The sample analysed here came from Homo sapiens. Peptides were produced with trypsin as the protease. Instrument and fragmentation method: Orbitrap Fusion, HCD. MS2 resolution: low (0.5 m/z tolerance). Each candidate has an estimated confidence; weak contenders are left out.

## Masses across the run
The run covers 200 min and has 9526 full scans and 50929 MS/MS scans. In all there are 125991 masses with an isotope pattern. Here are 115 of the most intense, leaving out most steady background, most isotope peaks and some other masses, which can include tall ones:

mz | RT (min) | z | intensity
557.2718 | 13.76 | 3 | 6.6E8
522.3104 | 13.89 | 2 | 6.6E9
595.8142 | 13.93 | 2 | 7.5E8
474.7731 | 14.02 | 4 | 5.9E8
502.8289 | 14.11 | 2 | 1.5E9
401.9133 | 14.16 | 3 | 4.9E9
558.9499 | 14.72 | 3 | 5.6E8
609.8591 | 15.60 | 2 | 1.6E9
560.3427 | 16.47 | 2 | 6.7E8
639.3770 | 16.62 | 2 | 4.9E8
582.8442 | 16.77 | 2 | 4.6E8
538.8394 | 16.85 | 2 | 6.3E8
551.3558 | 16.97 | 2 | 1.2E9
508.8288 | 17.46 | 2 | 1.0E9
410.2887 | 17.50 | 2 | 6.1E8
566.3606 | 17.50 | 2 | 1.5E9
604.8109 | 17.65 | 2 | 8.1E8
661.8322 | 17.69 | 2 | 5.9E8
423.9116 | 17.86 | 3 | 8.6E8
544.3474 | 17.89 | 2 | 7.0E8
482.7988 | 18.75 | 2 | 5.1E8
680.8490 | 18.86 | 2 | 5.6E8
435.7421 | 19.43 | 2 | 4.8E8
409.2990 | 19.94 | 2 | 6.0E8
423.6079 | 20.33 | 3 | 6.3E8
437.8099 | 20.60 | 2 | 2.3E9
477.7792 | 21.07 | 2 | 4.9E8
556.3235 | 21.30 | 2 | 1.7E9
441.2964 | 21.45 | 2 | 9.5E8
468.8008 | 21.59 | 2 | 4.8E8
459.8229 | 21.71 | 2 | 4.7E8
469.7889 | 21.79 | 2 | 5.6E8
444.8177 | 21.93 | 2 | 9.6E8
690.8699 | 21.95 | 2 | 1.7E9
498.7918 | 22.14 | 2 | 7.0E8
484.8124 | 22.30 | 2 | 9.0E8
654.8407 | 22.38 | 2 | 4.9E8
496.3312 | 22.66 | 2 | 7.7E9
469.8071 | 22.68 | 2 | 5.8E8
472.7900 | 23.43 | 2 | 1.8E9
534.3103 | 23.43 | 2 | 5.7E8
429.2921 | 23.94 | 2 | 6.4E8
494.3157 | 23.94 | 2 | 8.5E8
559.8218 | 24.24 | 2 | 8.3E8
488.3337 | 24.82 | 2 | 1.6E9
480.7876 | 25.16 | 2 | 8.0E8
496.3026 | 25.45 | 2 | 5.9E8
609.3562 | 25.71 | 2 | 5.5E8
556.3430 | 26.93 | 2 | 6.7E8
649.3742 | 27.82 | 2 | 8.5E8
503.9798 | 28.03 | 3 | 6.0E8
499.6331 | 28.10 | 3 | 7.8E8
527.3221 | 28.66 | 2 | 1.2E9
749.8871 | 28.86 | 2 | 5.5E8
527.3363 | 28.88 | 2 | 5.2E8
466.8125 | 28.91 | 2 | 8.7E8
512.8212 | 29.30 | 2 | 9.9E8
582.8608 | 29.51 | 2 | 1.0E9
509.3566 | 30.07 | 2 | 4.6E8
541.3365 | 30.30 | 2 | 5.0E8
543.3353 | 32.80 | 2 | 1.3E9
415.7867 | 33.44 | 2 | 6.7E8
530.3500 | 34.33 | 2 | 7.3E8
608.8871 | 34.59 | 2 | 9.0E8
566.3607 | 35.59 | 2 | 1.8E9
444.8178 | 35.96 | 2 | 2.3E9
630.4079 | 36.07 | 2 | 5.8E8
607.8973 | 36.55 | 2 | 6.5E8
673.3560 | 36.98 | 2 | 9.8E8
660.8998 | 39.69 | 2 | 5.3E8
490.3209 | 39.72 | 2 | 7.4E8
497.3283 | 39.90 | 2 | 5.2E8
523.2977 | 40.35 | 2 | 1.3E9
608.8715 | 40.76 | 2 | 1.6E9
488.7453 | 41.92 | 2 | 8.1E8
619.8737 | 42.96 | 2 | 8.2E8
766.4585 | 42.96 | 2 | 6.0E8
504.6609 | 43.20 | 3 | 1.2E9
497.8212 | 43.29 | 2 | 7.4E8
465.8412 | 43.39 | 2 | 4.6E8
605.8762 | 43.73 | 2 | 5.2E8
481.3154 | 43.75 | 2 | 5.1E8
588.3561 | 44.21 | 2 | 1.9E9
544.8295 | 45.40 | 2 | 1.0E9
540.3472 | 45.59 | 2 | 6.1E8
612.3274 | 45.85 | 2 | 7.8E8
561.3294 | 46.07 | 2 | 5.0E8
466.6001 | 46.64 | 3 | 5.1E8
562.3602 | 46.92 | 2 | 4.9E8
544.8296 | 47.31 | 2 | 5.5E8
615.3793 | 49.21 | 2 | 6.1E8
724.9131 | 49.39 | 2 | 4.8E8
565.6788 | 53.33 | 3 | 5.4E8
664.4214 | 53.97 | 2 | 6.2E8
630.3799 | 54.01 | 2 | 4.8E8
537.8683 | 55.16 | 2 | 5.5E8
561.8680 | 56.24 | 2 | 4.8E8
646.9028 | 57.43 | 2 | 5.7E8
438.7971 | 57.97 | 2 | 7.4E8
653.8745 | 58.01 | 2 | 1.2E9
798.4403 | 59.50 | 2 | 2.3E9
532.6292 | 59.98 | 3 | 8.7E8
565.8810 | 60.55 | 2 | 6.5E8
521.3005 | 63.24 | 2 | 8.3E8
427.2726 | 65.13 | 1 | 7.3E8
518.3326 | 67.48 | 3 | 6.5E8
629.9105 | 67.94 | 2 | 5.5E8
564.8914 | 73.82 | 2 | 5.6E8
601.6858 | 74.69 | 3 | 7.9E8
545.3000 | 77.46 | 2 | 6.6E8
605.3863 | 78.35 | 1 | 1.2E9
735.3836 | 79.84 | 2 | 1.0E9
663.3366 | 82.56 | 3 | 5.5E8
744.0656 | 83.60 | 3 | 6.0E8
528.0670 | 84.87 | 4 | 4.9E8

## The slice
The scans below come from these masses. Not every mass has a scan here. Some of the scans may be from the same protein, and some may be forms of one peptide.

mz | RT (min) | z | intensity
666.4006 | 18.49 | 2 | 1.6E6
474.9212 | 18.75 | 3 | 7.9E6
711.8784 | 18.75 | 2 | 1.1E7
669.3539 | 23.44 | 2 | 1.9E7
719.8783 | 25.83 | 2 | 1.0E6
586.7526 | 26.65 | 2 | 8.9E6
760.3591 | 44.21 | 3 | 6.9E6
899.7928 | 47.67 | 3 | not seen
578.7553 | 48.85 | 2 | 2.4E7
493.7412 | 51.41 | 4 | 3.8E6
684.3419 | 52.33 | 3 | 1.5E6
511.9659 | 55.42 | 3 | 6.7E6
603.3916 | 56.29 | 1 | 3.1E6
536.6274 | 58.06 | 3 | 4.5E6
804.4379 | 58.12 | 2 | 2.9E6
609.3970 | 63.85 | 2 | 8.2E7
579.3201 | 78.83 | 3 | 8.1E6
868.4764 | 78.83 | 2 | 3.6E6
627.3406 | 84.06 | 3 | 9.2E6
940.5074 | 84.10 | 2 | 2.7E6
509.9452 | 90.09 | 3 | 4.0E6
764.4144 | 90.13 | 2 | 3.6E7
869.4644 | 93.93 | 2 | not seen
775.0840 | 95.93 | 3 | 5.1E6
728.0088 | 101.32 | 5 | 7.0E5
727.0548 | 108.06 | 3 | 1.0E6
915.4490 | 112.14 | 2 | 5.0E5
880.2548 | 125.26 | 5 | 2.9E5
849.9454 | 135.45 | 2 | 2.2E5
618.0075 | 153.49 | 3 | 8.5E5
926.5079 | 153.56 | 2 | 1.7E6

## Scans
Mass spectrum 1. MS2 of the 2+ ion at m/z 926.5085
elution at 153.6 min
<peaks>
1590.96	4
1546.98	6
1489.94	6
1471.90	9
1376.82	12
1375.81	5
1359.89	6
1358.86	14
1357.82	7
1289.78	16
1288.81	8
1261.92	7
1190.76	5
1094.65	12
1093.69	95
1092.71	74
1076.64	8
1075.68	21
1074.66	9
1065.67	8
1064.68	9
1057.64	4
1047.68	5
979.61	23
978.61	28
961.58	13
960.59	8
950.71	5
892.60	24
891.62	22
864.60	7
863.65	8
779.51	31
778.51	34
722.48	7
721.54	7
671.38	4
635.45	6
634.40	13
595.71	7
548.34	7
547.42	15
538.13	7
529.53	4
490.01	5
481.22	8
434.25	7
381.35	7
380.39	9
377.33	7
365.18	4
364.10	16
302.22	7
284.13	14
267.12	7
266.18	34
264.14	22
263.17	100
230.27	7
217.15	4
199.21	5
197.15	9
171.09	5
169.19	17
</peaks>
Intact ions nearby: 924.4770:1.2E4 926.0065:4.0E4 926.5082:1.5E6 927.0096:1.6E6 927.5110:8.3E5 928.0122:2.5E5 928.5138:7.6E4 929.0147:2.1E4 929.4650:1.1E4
Candidates:
  [+229.1629]-FGLSSGLSNPVSLTPF [99%]
From: Nuclear pore complex protein Nup153 (NUP153, P49790)
Assigned peaks: 263.17 y2, 364.10 y3, 961.58 y9, 1074.66 y10, 377.33 b1, 434.25 b2, 547.42 b3, 634.40 b4, 721.54 b5, 778.51 b6, 891.62 b7, 978.61 b8, 1092.71 b9, 1288.81 b11, 1375.81 b12, 1057.64 y10-NH3, 529.53 b3-H2O, 960.59 b8-H2O, 1075.68 b9-NH3, 1357.82 b12-H2O, 1358.86 b12-NH3, 1471.90 b13-NH3, 863.65 a7, 950.71 a8, 1064.68 a9, 365.18 y3 13C, 548.34 b3 13C, 635.45 b4 13C, 1076.64 b9-NH3 13C, 1359.89 b12-NH3 13C

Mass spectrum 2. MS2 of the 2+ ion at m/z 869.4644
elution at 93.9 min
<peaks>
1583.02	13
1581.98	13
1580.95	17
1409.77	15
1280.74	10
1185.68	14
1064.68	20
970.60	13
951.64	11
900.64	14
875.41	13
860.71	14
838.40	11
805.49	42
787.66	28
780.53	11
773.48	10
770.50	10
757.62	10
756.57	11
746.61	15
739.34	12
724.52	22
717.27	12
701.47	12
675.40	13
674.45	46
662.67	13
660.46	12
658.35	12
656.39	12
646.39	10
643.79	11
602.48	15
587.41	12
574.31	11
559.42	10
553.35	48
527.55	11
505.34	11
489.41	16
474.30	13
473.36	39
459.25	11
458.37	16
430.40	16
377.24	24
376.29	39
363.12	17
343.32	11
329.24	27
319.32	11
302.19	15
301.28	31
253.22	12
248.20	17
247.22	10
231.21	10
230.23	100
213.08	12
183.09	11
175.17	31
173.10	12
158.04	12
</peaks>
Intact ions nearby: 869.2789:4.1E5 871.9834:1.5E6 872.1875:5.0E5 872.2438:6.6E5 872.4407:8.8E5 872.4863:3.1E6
Candidates:
  [+229.1629]-VETDIIVADFSSGR [99%]
From: Inactive hydroxysteroid dehydrogenase-like protein 1 (HSDL1, Q3SXM5)
Assigned peaks: 175.17 y1, 319.32 y3, 553.35 y5, 739.34 y7, 838.40 y8, 951.64 y9, 1064.68 y10, 1280.74 y12, 1409.77 y13, 329.24 b1, 458.37 b2, 559.42 b3, 674.45 b4, 787.66 b5, 900.64 b6, 1185.68 b9, 656.39 b4-H2O, 301.28 a1, 430.40 a2, 646.39 a4, 860.71 p-H2O²⁺, 675.40 b4 13C

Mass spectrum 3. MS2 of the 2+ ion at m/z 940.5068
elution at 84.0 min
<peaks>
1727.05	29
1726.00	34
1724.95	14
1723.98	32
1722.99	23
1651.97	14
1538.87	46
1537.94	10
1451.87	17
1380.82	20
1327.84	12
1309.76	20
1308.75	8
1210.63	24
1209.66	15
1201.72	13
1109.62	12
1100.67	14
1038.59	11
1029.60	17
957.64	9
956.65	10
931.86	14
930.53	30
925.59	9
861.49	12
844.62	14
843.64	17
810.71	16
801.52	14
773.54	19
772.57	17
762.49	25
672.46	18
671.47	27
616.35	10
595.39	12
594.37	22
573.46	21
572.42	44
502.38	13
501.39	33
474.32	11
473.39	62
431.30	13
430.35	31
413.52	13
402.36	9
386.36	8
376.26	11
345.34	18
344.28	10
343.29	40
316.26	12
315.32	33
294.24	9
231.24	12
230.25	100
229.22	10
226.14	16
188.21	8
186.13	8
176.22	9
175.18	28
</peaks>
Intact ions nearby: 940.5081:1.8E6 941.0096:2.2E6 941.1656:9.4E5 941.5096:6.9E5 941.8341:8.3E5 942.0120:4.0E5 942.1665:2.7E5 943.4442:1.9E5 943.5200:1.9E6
Candidates:
  [+229.1629]-LSAAVTALNSESNFAR [99%]
From: Citrate synthase, mitochondrial (CS, O75390)
Assigned peaks: 175.18 y1, 594.37 y5, 1209.66 y11, 1308.75 y12, 1537.94 y15, 343.29 b1, 430.35 b2, 501.39 b3, 572.42 b4, 671.47 b5, 772.57 b6, 843.64 b7, 956.65 b8, 229.22 y2-NH3, 376.26 y3-NH3, 188.21 y3-H2O²⁺, 315.32 a1, 402.36 a2, 473.39 a3, 931.86 p-H2O²⁺, 502.38 b3 13C, 573.46 b4 13C

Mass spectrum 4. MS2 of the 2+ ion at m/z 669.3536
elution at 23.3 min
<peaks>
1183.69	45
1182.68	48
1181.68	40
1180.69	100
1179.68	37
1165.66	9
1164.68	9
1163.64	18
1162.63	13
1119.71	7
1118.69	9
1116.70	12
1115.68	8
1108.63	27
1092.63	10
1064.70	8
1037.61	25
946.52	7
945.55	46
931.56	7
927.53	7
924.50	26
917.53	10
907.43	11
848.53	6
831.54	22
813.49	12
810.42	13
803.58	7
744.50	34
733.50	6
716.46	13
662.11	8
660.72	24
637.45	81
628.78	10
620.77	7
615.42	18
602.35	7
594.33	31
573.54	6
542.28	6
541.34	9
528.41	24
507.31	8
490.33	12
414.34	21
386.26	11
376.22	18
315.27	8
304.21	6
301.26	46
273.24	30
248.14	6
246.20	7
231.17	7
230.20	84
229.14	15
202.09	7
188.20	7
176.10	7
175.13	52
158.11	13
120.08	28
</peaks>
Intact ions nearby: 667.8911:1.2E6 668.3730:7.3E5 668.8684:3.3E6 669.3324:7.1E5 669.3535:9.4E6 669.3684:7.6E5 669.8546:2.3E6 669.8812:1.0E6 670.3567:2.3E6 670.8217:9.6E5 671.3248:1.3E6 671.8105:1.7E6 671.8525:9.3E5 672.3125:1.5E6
Relative to scan 3, this peptide measures about 542.31 Da lighter. Shared peaks include scan 3's y1 and y5. Moved by the same mass: scan 3's b7 to 301.26 (b1 here), b8 to 414.34 (b2 here).
Candidates:
  [+229.1629]-ALNSESNFAR [99%]
From: Citrate synthase, mitochondrial (CS, O75390)
Assigned peaks: 175.13 y1, 246.20 y2, 507.31 y4, 594.33 y5, 810.42 y7, 924.50 y8, 1037.61 y9, 301.26 b1, 414.34 b2, 528.41 b3, 615.42 b4, 744.50 b5, 831.54 b6, 945.55 b7, 1092.63 b8, 1163.64 b9, 158.11 y1-NH3, 229.14 y2-NH3, 376.22 y3-NH3, 490.33 y4-NH3, 907.43 y8-NH3, 813.49 b6-H2O, 927.53 b7-H2O, 273.24 a1, 386.26 a2, 716.46 a5, 803.58 a6, 917.53 a7, 1064.70 a8, 660.72 p-H2O²⁺, 120.08 imm. F, 946.52 b7 13C, 1164.68 b9 13C

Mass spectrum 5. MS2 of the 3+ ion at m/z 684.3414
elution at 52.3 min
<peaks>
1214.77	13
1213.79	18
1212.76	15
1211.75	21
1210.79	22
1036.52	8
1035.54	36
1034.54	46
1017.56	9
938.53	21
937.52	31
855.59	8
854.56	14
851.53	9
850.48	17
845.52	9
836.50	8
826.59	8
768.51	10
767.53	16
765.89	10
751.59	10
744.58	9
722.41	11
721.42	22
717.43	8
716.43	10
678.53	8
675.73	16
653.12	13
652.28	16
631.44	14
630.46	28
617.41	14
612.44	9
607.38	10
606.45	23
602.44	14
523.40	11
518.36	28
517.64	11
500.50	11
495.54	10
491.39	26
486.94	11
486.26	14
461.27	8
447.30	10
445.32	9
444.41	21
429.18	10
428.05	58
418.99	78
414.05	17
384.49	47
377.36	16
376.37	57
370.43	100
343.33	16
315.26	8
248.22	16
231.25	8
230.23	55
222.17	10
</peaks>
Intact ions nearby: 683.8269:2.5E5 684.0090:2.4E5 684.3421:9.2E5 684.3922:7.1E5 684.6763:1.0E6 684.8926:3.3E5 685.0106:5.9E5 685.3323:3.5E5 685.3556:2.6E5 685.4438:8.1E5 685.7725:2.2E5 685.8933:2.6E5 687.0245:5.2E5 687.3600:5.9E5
Candidates:
  [+229.1629]-LTWHSYPSEDDDK[+229.1629] [99%]
From: Chromobox protein homolog 1 (CBX1, P83916)
Assigned peaks: 376.37 y1, 491.39 y2, 606.45 y3, 721.42 y4, 850.48 y5, 937.52 y6, 1034.54 y7, 343.33 b1, 444.41 b2, 630.46 b3, 767.53 b4, 384.49 b4²⁺, 854.56 b5, 428.05 b5²⁺, 612.44 b3-H2O, 836.50 b5-H2O, 500.50 b6-H2O²⁺, 315.26 a1, 602.44 a3, 826.59 a5, 1017.56 b6 or y7-NH3, 678.53 p-H2O³⁺, 377.36 y1 13C, 607.38 y3 13C, 631.44 b3 13C, 722.41 y4 13C, 851.53 y5 13C, 855.59 b5 13C, 938.53 y6 13C, 1035.54 y7 13C

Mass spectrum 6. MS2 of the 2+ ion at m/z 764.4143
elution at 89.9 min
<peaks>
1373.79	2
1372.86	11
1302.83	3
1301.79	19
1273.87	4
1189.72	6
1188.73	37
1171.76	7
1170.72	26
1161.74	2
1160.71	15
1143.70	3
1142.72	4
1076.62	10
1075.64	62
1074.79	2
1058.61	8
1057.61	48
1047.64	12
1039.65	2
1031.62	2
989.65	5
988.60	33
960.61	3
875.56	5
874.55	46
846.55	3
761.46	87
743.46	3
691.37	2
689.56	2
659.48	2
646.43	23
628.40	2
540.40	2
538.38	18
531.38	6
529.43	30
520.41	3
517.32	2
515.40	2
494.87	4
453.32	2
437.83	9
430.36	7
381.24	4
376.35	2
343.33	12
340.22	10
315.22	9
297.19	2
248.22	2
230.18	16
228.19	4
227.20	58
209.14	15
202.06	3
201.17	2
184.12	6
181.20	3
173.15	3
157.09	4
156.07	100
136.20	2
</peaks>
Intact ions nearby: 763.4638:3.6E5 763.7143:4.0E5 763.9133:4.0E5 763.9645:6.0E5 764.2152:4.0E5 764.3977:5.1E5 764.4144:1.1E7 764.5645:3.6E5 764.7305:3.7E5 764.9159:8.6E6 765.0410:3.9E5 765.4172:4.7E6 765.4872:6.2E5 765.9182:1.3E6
Candidates:
  [+229.1629]-LSTDDLNSLIAH [99%]
From: MICOS complex subunit MIC60 (IMMT, Q16891)
Assigned peaks: 156.07 y1, 227.20 y2, 340.22 y3, 453.32 y4, 540.40 y5, 343.33 b1, 430.36 b2, 531.38 b3, 646.43 b4, 761.46 b5, 874.55 b6, 988.60 b7, 1075.64 b8, 1188.73 b9, 1301.79 b10, 1372.86 b11, 209.14 y2-H2O, 628.40 b4-H2O, 743.46 b5-H2O, 1057.61 b8-H2O, 1170.72 b9-H2O, 315.22 a1, 846.55 a6, 960.61 a7, 1047.64 a8, 1160.71 a9, 1273.87 a10, 875.56 b6 13C, 989.65 b7 13C, 1076.62 b8 13C, 1189.72 b9 13C, 1302.83 b10 13C, 1373.79 b11 13C

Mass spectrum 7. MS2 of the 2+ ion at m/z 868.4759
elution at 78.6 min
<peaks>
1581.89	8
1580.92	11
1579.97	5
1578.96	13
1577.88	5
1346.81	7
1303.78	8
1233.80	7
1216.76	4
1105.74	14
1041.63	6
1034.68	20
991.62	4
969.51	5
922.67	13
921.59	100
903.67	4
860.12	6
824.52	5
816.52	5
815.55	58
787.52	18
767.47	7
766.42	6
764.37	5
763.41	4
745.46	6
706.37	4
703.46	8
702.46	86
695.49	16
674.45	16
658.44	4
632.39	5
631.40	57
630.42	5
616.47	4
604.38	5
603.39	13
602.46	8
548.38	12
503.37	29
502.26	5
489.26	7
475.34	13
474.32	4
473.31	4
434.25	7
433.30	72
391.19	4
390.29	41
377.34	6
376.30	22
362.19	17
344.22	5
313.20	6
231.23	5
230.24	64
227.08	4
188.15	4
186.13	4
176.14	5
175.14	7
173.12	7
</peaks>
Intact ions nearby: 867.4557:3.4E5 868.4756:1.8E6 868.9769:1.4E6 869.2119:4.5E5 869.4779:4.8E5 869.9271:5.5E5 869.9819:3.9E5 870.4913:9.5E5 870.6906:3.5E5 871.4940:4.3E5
Candidates:
  [+229.1629]-C[+57.0215]IQALPEFDGK[+229.1629] [99%]
From: Endoplasmin (HSP90B1, P14625) (or a close relative)
Assigned peaks: 376.30 y1, 433.30 y2, 548.38 y3, 695.49 y4, 824.52 y5, 921.59 y6, 1034.68 y7, 1105.74 y8, 1233.80 y9, 1346.81 y10, 390.29 b1, 503.37 b2, 631.40 b3, 702.46 b4, 815.55 b5, 1041.63 b7, 1303.78 b9, 903.67 y6-H2O, 1216.76 y9-NH3, 362.19 a1, 475.34 a2, 603.39 a3, 674.45 a4, 787.52 a5, 377.34 y1 13C, 391.19 b1 13C, 434.25 y2 13C, 632.39 b3 13C, 703.46 b4 13C, 816.52 b5 13C, 922.67 y6 13C

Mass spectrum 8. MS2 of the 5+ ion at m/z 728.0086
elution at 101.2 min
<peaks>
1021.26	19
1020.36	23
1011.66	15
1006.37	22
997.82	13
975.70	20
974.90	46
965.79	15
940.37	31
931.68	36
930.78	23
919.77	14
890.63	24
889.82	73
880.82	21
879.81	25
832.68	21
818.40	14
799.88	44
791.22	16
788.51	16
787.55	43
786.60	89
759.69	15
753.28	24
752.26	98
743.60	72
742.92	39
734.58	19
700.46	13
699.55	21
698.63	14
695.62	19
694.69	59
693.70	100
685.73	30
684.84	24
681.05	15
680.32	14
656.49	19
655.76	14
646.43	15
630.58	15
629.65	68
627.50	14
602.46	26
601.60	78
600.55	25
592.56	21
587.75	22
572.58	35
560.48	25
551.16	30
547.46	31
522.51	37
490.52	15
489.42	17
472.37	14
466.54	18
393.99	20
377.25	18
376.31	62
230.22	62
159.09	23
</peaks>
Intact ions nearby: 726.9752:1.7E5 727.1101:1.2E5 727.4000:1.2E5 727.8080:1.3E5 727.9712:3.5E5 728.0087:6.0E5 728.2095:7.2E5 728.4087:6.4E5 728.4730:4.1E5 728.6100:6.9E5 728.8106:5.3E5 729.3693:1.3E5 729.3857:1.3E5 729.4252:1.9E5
Candidates:
  [+229.1629]-FK[+229.1629]PVIGTWDC[+57.0215]DTC[+57.0215]LVQNK[+229.1629]PEAIK[+229.1629] [99%]
From: Nuclear pore complex protein Nup153 (NUP153, P49790)
Assigned peaks: 376.31 y1, 489.42 y2, 560.48 y3, 786.60 y5, 393.99 y5²⁺, 572.58 y6²⁺, 629.65 y7²⁺, 693.70 y8²⁺, 879.81 y11²⁺, 734.58 b2, 930.78 b4, 522.51 b5²⁺, 551.16 b6²⁺, 601.60 b7²⁺, 752.26 b9²⁺, 889.82 b11²⁺, 940.37 b12²⁺, 1020.36 b13²⁺, 472.37 y2-NH3, 159.09 imm. W, 787.55 y5 13C

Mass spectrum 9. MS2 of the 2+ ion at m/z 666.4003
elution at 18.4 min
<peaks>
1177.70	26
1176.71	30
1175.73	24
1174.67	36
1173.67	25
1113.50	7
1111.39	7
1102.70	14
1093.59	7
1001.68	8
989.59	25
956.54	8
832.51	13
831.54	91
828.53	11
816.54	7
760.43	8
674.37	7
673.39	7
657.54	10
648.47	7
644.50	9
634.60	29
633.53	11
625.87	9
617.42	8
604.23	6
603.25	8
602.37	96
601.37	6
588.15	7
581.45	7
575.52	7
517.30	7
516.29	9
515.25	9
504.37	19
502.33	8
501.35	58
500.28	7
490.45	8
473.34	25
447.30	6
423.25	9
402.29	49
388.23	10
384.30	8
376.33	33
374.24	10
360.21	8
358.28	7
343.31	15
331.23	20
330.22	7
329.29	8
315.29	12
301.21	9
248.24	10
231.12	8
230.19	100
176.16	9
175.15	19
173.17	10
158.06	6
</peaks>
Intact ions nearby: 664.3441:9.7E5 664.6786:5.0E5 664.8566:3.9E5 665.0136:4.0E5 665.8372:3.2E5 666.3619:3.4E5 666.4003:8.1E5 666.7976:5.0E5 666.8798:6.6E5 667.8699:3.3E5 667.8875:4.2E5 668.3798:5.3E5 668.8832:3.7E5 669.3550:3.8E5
Candidates:
  [+229.1629]-TAVPTEQK[+229.1629] [98%]
From: Protein NPAT (NPAT, Q14207)
Assigned peaks: 376.33 y1, 504.37 y2, 633.53 y3, 831.54 y5, 1001.68 y7, 331.23 b1, 402.29 b2, 501.35 b3, 828.53 b6, 956.54 b7, 358.28 y1-H2O, 384.30 b2-H2O, 374.24 a2, 473.34 a3, 657.54 p-H2O²⁺, 502.33 b3 13C, 832.51 y5 13C

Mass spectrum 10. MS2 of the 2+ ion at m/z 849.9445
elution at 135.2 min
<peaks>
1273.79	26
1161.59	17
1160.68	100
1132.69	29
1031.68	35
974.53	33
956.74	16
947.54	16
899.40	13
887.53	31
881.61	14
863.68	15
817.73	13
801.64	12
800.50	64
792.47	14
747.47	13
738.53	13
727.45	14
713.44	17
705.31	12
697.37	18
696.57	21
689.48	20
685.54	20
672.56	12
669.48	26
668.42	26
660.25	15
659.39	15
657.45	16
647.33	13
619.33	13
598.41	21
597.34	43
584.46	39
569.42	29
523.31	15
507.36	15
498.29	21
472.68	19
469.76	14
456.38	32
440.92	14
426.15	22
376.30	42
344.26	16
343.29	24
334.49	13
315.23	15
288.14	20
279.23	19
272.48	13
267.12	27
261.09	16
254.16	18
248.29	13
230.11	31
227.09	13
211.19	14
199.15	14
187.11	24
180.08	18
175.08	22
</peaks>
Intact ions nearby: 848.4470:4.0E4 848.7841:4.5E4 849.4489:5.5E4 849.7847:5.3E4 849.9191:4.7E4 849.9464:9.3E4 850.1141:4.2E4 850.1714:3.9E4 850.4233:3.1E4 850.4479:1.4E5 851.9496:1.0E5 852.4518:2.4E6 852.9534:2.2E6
Candidates:
  [+229.1629]-IIGATDSSGELM[+15.9949]FL [99%]
From: Chromobox protein homolog 1 (CBX1, P83916) (or a close relative)
Assigned peaks: 279.23 y2, 426.15 y3, 668.42 y5, 899.40 y8, 343.29 b1, 456.38 b2, 584.46 b4, 685.54 b5, 800.50 b6, 887.53 b7, 974.53 b8, 1031.68 b9, 1160.68 b10, 1273.79 b11, 315.23 a1, 657.45 a5, 1132.69 a10, 801.64 b6 13C, 1161.59 b10 13C

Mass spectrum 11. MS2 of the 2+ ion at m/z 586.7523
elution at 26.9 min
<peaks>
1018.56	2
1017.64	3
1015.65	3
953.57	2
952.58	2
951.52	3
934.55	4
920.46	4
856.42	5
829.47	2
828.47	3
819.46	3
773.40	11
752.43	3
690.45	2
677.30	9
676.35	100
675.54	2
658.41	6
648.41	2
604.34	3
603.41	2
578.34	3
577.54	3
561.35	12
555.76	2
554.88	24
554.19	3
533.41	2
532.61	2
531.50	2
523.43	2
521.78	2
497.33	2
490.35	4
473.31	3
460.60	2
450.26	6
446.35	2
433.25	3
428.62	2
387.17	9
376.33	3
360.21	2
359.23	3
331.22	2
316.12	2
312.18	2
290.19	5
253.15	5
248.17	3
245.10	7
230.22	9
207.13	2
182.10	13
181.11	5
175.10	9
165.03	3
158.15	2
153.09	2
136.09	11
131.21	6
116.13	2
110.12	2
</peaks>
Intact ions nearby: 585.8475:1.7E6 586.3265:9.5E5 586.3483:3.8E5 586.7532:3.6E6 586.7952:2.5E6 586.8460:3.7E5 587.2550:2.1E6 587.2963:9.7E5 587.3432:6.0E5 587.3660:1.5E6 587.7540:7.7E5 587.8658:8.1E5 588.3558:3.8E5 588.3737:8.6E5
Candidates:
  [+229.1629]-ESDDPM[+15.9949]AY [99%]
From: Endoplasmin (HSP90B1, P14625)
Assigned peaks: 182.10 y1, 253.15 y2, 359.23 b1, 561.35 b3, 676.35 b4, 773.40 b5, 920.46 b6, 658.41 b4-H2O, 136.09 imm. Y, 677.30 b4 13C

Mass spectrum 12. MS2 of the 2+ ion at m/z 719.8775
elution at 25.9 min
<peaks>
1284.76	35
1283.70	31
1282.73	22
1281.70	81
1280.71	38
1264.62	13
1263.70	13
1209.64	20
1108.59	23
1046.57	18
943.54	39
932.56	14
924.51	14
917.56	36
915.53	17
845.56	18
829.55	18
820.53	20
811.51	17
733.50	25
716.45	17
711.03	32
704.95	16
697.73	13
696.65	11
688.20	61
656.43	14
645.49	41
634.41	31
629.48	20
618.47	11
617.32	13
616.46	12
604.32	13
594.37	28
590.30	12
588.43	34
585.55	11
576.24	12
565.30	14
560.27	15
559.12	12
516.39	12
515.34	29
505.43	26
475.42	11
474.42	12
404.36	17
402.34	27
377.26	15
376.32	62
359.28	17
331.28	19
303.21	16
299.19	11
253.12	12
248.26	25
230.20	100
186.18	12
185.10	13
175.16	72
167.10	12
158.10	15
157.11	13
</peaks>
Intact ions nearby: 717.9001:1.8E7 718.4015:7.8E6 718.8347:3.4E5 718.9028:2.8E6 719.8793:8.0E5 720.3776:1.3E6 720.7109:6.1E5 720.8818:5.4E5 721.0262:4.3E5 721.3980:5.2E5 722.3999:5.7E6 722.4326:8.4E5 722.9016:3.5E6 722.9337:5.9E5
Compared with scan 4, this peptide measures about 101.05 Da heavier. The peaks in common include that scan's y1, y5 and y8. Shifted by that mass: that scan's b1 to 402.34 (b2 here), b2 to 515.34 (b3 here), b3 to 629.48 (b4 here), b4 to 716.45 (b5 here), b5 to 845.56 (b6 here).
Candidates:
  [+229.1629]-TALNSESNFAR [99%]
From: Citrate synthase, mitochondrial (CS, O75390)
Assigned peaks: 175.16 y1, 594.37 y5, 924.51 y8, 1108.59 y10, 331.28 b1, 402.34 b2, 515.34 b3, 629.48 b4, 716.45 b5, 845.56 b6, 932.56 b7, 1046.57 b8, 157.11 y1-H2O, 158.10 y1-NH3, 915.53 b7-NH3, 303.21 a1, 711.03 p-H2O²⁺, 516.39 b3 13C

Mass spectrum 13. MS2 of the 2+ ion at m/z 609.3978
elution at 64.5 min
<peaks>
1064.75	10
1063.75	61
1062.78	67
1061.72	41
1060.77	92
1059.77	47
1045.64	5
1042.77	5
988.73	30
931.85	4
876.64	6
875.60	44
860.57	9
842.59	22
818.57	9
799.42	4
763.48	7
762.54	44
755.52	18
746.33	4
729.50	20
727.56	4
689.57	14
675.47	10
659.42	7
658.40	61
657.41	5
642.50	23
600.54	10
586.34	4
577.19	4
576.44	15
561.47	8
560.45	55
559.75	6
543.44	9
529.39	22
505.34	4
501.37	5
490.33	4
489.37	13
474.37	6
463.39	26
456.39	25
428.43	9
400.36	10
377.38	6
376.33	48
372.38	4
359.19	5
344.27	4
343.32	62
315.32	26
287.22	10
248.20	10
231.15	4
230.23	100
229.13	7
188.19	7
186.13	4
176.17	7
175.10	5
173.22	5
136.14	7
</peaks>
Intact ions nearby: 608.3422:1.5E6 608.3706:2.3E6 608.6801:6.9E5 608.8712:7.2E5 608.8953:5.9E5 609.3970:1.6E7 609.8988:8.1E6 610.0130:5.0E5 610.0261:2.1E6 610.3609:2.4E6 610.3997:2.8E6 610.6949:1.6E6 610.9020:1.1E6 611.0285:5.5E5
Candidates:
  [+229.1629]-LISDALK[+229.1629] [95%]
From: rRNA methyltransferase 3, mitochondrial (MRM3, Q9HC36)
Assigned peaks: 376.33 y1, 489.37 y2, 560.45 y3, 675.47 y4, 762.54 y5, 875.60 y6, 343.32 b1, 456.39 b2, 543.44 b3, 658.40 b4, 729.50 b5, 842.59 b6, 657.41 y4-H2O, 315.32 a1, 428.43 a2, 600.54 p-H2O²⁺, 377.38 y1 13C, 490.33 y2 13C, 561.47 y3 13C, 659.42 b4 13C, 763.48 y5 13C, 876.64 y6 13C

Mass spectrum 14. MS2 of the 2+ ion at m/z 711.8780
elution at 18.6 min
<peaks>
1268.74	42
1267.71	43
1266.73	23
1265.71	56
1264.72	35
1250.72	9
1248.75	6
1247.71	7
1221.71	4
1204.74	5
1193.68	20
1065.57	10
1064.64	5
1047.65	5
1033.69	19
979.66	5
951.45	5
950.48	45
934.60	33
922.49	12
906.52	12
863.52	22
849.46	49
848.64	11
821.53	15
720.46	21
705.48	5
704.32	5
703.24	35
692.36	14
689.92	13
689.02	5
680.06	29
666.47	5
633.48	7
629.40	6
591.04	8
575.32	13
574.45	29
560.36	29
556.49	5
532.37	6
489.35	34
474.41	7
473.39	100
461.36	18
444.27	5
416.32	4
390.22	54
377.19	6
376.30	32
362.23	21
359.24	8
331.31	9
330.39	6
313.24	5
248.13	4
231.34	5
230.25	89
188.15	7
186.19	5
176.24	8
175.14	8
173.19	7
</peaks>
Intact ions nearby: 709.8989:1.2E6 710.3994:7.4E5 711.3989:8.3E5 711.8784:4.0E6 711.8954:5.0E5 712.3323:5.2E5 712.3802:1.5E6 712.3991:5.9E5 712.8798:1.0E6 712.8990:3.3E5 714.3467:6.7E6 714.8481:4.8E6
Candidates:
  [+229.1629]-C[+57.0215]VAC[+57.0215]ETPK[+229.1629] [99%]
From: Nuclear pore complex protein Nup153 (NUP153, P49790)
Assigned peaks: 376.30 y1, 473.39 y2, 574.45 y3, 863.52 y5, 934.60 y6, 1033.69 y7, 390.22 b1, 489.35 b2, 560.36 b3, 720.46 b4, 849.46 b5, 950.48 b6, 1047.65 b7, 359.24 y1-NH3, 556.49 y3-H2O, 362.23 a1, 461.36 a2, 532.37 a3, 922.49 a6, 703.24 p-H2O²⁺, 377.19 y1 13C, 474.41 y2 13C, 575.32 y3 13C, 951.45 b6 13C

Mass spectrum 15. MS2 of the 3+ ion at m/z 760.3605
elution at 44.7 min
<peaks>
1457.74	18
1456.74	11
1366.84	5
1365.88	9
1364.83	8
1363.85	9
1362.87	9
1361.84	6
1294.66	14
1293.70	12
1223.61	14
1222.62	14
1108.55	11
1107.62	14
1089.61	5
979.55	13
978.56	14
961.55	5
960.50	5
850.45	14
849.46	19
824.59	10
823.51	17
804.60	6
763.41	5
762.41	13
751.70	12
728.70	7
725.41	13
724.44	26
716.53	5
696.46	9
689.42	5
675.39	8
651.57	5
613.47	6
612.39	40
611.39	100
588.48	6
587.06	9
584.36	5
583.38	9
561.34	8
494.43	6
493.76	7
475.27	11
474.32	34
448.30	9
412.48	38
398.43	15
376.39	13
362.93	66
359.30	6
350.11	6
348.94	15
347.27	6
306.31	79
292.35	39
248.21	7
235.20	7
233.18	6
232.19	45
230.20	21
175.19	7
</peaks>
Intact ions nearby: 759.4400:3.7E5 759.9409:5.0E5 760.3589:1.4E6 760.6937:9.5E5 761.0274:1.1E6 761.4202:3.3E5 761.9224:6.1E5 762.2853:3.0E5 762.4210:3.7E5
Candidates:
  [+229.1629]-EDHLVYADEESSNITDGR [99%]
From: Nuclear pore complex protein Nup153 (NUP153, P49790)
Assigned peaks: 175.19 y1, 232.19 y2, 347.27 y3, 448.30 y4, 561.34 y5, 675.39 y6, 762.41 y7, 849.46 y8, 978.56 y9, 1107.62 y10, 1222.62 y11, 1293.70 y12, 1456.74 y13, 359.30 b1, 474.32 b2, 611.39 b3, 306.31 b3²⁺, 724.44 b4, 362.93 b4²⁺, 823.51 b5, 412.48 b5²⁺, 493.76 b6²⁺, 587.06 b8²⁺, 651.57 b9²⁺, 960.50 y9-H2O, 1089.61 y10-H2O, 583.38 a3, 696.46 a4, 475.27 b2 13C, 612.39 b3 13C, 725.41 b4 13C, 763.41 y7 13C, 824.59 b5 13C, 1108.55 y10 13C

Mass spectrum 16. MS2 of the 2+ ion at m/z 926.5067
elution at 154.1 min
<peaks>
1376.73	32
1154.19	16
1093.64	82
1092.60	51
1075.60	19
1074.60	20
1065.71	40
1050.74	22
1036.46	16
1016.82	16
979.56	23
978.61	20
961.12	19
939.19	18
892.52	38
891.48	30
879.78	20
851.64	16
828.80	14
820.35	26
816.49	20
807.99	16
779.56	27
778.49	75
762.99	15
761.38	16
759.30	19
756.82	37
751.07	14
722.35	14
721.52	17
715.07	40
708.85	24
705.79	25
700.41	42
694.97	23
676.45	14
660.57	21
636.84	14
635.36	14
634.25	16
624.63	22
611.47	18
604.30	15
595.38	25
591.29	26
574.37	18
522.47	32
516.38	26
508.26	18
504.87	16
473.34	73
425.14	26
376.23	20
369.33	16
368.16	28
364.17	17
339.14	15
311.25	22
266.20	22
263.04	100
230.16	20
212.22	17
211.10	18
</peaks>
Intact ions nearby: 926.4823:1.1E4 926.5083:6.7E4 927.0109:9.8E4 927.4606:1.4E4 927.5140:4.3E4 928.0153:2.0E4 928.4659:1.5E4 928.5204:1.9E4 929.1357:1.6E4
The same precursor as scan 1. Recurring here: scan 1's b5, b6, b7, b8, b9, y2, y3 and y10.
Candidates:
  [+229.1629]-FGLSSGLSNPVSLTPF [99%]
From: Nuclear pore complex protein Nup153 (NUP153, P49790)
Assigned peaks: 263.04 y2, 364.17 y3, 1074.60 y10, 634.25 b4, 721.52 b5, 778.49 b6, 891.48 b7, 978.61 b8, 1092.60 b9, 779.56 b6 13C

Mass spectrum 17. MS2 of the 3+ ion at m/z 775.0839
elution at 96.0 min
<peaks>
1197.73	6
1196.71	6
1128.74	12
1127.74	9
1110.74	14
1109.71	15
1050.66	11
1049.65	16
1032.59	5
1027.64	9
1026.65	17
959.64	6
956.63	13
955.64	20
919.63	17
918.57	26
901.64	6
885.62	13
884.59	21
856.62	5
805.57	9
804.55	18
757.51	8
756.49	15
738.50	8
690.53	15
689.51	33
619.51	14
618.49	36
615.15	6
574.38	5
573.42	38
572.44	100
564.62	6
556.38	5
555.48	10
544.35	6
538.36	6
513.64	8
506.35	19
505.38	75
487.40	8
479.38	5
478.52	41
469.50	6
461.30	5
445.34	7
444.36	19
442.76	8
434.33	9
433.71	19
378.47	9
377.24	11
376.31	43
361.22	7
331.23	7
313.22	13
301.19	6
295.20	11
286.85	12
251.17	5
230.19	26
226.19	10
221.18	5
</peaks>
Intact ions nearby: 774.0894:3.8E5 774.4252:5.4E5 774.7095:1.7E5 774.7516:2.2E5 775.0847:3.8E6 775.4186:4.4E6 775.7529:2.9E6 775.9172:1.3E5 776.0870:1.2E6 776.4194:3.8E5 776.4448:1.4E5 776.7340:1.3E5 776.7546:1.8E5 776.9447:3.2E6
Candidates:
  [+229.1629]-TIQPSQAATFMNDAIEK[+229.1629] [99%]
From: U4/U6 small nuclear ribonucleoprotein Prp3 (PRPF3, O43395)
Assigned peaks: 376.31 y1, 505.38 y2, 618.49 y3, 689.51 y4, 804.55 y5, 918.57 y6, 1049.65 y7, 1196.71 y8, 331.23 b1, 444.36 b2, 572.44 b3, 756.49 b5, 884.59 b6, 955.64 b7, 478.52 b7²⁺, 1026.65 b8, 1127.74 b9, 564.62 b9²⁺, 487.40 y2-H2O, 1032.59 y7-NH3, 738.50 b5-H2O, 1109.71 b9-H2O, 544.35 a3, 856.62 a6, 555.48 b9-H2O²⁺ or b3-NH3, 377.24 y1 13C, 445.34 b2 13C, 506.35 y2 13C, 573.42 b3 13C, 619.51 y3 13C, 690.53 y4 13C, 757.51 b5 13C, 805.57 y5 13C, 885.62 b6 13C, 919.63 y6 13C, 956.63 b7 13C, 1027.64 b8 13C, 1050.66 y7 13C

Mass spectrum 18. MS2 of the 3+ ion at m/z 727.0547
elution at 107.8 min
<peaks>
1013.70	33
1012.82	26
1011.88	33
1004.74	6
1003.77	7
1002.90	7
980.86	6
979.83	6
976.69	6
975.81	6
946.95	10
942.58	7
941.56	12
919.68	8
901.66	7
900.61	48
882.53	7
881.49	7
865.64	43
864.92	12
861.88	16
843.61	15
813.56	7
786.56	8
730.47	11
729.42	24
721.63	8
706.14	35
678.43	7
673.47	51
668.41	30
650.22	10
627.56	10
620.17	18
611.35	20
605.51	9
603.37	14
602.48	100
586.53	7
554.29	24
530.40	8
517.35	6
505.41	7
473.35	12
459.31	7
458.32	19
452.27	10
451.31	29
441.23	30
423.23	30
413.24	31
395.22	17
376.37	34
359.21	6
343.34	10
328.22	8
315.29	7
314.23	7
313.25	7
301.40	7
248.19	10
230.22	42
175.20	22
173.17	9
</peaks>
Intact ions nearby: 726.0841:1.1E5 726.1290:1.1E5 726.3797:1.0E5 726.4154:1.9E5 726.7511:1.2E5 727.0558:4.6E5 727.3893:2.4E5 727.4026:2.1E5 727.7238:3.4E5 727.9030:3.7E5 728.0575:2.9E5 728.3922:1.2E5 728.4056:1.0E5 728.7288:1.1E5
Candidates:
  [+229.1629]-LDFFEK[+229.1629]PDYDYLR [99%]
From: Casein kinase I isoform gamma-2 (CSNK1G2, P78368) (or a close relative)
Assigned peaks: 175.20 y1, 451.31 y3, 729.42 y5, 941.56 y7, 650.22 y8²⁺, 861.88 y11²⁺, 343.34 b1, 458.32 b2, 605.51 b3, 881.49 b5, 620.17 b6²⁺, 668.41 b7²⁺, 864.92 b10²⁺, 946.95 b11²⁺, 452.27 y3 13C, 459.31 b2 13C, 730.47 y5 13C, 942.58 y7 13C

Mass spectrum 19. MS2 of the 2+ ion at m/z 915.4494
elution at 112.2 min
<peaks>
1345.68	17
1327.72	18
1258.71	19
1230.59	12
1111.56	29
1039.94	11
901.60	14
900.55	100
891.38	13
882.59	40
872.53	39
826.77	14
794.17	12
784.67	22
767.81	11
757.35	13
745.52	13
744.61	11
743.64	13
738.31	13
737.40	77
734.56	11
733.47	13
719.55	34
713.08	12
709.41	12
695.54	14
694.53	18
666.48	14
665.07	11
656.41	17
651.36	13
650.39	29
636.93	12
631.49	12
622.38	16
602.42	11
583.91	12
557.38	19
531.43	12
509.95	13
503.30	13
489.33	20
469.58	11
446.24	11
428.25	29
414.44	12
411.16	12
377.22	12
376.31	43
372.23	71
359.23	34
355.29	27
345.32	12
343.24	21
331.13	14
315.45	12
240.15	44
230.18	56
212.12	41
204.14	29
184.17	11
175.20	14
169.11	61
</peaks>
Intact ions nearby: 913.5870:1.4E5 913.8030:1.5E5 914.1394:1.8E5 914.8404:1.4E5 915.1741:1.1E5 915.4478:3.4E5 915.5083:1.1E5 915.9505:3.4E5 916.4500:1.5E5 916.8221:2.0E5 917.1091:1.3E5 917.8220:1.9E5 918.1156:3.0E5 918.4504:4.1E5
Candidates:
  [+229.1629]-ESGFSYPNFSLPAAN [99%]
From: Nuclear pore complex protein Nup153 (NUP153, P49790)
Assigned peaks: 204.14 y2, 372.23 y4, 719.55 y7, 1327.72 y12, 359.23 b1, 446.24 b2, 503.30 b3, 650.39 b4, 737.40 b5, 900.55 b6, 1111.56 b8, 1258.71 b9, 1345.68 b10, 428.25 b2-H2O, 882.59 b6-H2O, 622.38 a4, 709.41 a5, 872.53 a6, 651.36 b4 13C, 738.31 b5 13C, 901.60 b6 13C

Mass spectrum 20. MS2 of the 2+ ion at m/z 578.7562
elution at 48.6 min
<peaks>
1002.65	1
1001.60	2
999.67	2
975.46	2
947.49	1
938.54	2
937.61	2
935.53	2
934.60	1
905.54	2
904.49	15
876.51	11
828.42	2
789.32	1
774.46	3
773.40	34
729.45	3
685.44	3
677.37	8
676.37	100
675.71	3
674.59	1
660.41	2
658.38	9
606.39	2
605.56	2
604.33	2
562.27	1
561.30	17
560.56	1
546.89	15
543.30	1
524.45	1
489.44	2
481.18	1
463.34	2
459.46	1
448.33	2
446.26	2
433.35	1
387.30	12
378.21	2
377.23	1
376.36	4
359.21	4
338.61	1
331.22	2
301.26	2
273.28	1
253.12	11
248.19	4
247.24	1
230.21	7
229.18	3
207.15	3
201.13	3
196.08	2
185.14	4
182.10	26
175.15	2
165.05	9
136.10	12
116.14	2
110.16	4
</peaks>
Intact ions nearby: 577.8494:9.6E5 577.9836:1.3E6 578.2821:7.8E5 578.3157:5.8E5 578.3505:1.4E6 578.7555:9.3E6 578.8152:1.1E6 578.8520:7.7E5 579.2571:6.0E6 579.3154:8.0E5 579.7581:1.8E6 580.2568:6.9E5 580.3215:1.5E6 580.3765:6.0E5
Compared with scan 11, the neutral mass is about 15.99 Da lighter. The peaks in common include scan 11's b1, b3, b4, b5, y1 and y2. Moved by the same mass: scan 11's b6 to 904.49.
Candidates:
  [+229.1629]-ESDDPMAY [99%]
From: Endoplasmin (HSP90B1, P14625)
Assigned peaks: 182.10 y1, 253.12 y2, 359.21 b1, 561.30 b3, 676.37 b4, 773.40 b5, 904.49 b6, 975.46 b7, 165.05 y1-NH3, 658.38 b4-H2O, 876.51 a6, 136.10 imm. Y, 562.27 b3 13C, 677.37 b4 13C, 774.46 b5 13C, 905.54 b6 13C

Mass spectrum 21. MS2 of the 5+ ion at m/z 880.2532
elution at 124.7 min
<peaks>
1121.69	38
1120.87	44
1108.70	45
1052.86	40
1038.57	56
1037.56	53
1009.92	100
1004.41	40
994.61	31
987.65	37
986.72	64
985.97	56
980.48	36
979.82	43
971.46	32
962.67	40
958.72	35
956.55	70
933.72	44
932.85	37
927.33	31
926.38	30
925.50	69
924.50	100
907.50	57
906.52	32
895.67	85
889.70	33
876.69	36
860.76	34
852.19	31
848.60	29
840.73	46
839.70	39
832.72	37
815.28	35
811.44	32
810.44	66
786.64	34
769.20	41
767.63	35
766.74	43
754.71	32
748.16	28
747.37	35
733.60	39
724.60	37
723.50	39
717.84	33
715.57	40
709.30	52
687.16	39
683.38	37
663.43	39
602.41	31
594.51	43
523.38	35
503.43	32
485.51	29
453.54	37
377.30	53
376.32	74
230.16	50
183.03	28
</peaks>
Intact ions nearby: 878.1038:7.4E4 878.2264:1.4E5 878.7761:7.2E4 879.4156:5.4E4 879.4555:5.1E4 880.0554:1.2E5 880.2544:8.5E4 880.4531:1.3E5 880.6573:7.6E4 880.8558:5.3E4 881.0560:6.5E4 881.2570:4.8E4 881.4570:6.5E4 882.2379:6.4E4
Against scan 12, the neutral mass is about 2958.49 Da heavier. Recurring here: scan 12's y5, y8 and y10.
Candidates:
  [+229.1629]-AALPSHVVTM[+15.9949]LDNFPTNLHPMSQLSAAVTALNSESNFAR [70%]
  [+229.1629]-AALPSHVVTMLDNFPTNLHPM[+15.9949]SQLSAAVTALNSESNFAR [20%]
These differ only in where the modification sits.
From: Citrate synthase, mitochondrial (CS, O75390)
Assigned peaks under the best match: 594.51 y5, 723.50 y6, 810.44 y7, 924.50 y8, 1037.56 y9, 1108.70 y10, 485.51 b3, 453.54 b7²⁺, 876.69 p-H2O⁵⁺, 811.44 y7 13C, 925.50 y8 13C

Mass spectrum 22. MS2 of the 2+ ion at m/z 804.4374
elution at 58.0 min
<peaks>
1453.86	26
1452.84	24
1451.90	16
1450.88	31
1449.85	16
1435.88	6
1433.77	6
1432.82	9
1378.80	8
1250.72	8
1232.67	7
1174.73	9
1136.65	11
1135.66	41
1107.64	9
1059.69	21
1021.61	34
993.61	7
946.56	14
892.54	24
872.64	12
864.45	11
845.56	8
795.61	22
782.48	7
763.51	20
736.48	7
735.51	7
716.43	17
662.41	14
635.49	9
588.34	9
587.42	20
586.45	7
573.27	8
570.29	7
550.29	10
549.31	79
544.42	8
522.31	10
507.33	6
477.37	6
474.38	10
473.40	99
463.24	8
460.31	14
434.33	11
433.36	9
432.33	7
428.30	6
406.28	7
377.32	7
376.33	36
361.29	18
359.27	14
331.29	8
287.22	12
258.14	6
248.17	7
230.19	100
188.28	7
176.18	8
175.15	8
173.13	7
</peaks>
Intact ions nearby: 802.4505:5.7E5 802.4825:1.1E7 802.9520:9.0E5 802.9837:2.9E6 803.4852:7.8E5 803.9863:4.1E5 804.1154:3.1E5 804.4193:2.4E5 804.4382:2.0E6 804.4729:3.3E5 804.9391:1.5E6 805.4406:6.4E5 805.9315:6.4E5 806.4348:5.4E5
Candidates:
  [+229.1629]-GFDLTEENPK[+229.1629] [99%]
From: U4/U6 small nuclear ribonucleoprotein Prp3 (PRPF3, O43395)
Assigned peaks: 376.33 y1, 473.40 y2, 587.42 y3, 716.43 y4, 845.56 y5, 946.56 y6, 1059.69 y7, 1174.73 y8, 287.22 b1, 434.33 b2, 549.31 b3, 662.41 b4, 763.51 b5, 892.54 b6, 1021.61 b7, 1135.66 b8, 1232.67 b9, 359.27 y1-NH3, 406.28 a2, 735.51 a5, 993.61 a7, 1107.64 a8, 795.61 p-H2O²⁺, 377.32 y1 13C, 474.38 y2 13C, 550.29 b3 13C, 588.34 y3 13C, 1136.65 b8 13C

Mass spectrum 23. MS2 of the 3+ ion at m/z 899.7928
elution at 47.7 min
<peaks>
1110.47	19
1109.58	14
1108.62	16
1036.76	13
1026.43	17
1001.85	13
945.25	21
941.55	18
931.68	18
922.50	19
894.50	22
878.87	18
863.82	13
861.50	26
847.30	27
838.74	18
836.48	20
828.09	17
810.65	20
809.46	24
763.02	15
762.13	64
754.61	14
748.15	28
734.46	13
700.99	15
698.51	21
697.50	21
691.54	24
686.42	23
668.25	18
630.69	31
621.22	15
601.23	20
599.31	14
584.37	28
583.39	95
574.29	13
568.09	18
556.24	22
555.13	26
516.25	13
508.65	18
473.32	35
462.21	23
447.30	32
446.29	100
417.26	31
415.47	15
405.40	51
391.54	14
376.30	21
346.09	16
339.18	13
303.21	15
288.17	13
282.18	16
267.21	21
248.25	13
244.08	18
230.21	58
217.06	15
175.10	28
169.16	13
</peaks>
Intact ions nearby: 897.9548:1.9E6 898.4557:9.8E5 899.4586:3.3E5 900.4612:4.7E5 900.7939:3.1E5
Candidates:
  [+229.1629]-TDHPEIGEGK[+229.1629]PTPALSEEASSS [50%]
  something else [50%]
From: MICOS complex subunit MIC60 (IMMT, Q16891), if the peptide is right
Assigned peaks: 446.29 b2, 583.39 b3, 405.40 b5²⁺, 922.50 b6, 1108.62 b8, 762.13 b10²⁺, 630.69 b14³⁺, 1001.85 b15²⁺, 175.10 y2-H2O, 303.21 a1, 462.21 y5-H2O or b6²⁺, 809.46 y8 or b5, 945.25 y17²⁺ or b14²⁺, 447.30 b2 13C, 584.37 b3 13C

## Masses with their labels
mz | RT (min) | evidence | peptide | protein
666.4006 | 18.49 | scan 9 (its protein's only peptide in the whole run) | [+229.1629]-TAVPTEQK[+229.1629] | NPAT (rests on one peptide)
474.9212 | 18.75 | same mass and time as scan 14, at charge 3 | [+229.1629]-C[+57.0215]VAC[+57.0215]ETPK[+229.1629] | NUP153
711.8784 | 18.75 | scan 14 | [+229.1629]-C[+57.0215]VAC[+57.0215]ETPK[+229.1629] | NUP153
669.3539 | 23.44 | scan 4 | [+229.1629]-ALNSESNFAR | CS
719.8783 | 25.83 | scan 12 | [+229.1629]-TALNSESNFAR | CS
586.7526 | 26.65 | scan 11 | [+229.1629]-ESDDPM[+15.9949]AY | HSP90B1
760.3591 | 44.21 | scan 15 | [+229.1629]-EDHLVYADEESSNITDGR | NUP153
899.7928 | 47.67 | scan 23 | [+229.1629]-TDHPEIGEGK[+229.1629]PTPALSEEASSS (uncertain) | IMMT, if the peptide is right
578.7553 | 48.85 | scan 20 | [+229.1629]-ESDDPMAY | HSP90B1
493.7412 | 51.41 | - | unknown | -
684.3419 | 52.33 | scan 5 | [+229.1629]-LTWHSYPSEDDDK[+229.1629] | CBX1
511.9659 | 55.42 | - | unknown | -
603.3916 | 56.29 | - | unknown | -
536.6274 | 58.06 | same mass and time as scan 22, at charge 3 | [+229.1629]-GFDLTEENPK[+229.1629] | PRPF3
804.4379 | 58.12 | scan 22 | [+229.1629]-GFDLTEENPK[+229.1629] | PRPF3
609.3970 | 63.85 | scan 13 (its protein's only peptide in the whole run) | [+229.1629]-LISDALK[+229.1629] | MRM3 (rests on one peptide)
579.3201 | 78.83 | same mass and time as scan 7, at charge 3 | [+229.1629]-C[+57.0215]IQALPEFDGK[+229.1629] | HSP90B1 (or a close relative)
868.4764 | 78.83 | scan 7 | [+229.1629]-C[+57.0215]IQALPEFDGK[+229.1629] | HSP90B1 (or a close relative)
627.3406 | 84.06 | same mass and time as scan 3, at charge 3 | [+229.1629]-LSAAVTALNSESNFAR | CS
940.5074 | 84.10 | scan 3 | [+229.1629]-LSAAVTALNSESNFAR | CS
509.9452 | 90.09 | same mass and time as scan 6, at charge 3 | [+229.1629]-LSTDDLNSLIAH | IMMT
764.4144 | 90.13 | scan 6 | [+229.1629]-LSTDDLNSLIAH | IMMT
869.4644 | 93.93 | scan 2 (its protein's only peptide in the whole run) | [+229.1629]-VETDIIVADFSSGR | HSDL1 (rests on one peptide)
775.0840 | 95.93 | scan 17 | [+229.1629]-TIQPSQAATFMNDAIEK[+229.1629] | PRPF3
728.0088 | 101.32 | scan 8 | [+229.1629]-FK[+229.1629]PVIGTWDC[+57.0215]DTC[+57.0215]LVQNK[+229.1629]PEAIK[+229.1629] | NUP153
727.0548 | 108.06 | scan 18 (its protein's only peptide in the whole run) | [+229.1629]-LDFFEK[+229.1629]PDYDYLR | CSNK1G2 (or a close relative) (rests on one peptide)
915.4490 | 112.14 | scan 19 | [+229.1629]-ESGFSYPNFSLPAAN | NUP153
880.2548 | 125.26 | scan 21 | [+229.1629]-AALPSHVVTM[+15.9949]LDNFPTNLHPMSQLSAAVTALNSESNFAR (site uncertain) | CS
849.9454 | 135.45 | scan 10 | [+229.1629]-IIGATDSSGELM[+15.9949]FL | CBX1 (or a close relative)
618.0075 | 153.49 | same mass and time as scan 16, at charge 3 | [+229.1629]-FGLSSGLSNPVSLTPF | NUP153
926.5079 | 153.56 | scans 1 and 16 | [+229.1629]-FGLSSGLSNPVSLTPF | NUP153

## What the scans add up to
- Scans 1, 8, 14, 15, 16 and 19: 5 peptides of Nuclear pore complex protein Nup153 (NUP153, P49790). These scans cover residues 83-100, 422-436, 719-749 and 983-998 of its 1475 residues.
- Scans 3, 4, 12 and 21: 4 peptides of Citrate synthase, mitochondrial (CS, O75390). These scans cover residues 145-183 of its 466 residues.
- Scans 5 and 10: 2 peptides of Chromobox protein homolog 1 (CBX1, P83916). These scans cover residues 122-135 and 168-180 of its 185 residues. 1 of the peptides could also come from a close relative.
- Scans 7, 11 and 20: 2 peptides of Endoplasmin (HSP90B1, P14625). These scans cover residues 365-372 and 576-586 of its 803 residues. 1 of the peptides could also come from a close relative.
- Scans 17 and 22: 2 peptides of U4/U6 small nuclear ribonucleoprotein Prp3 (PRPF3, O43395). These scans cover residues 186-202 and 398-407 of its 683 residues.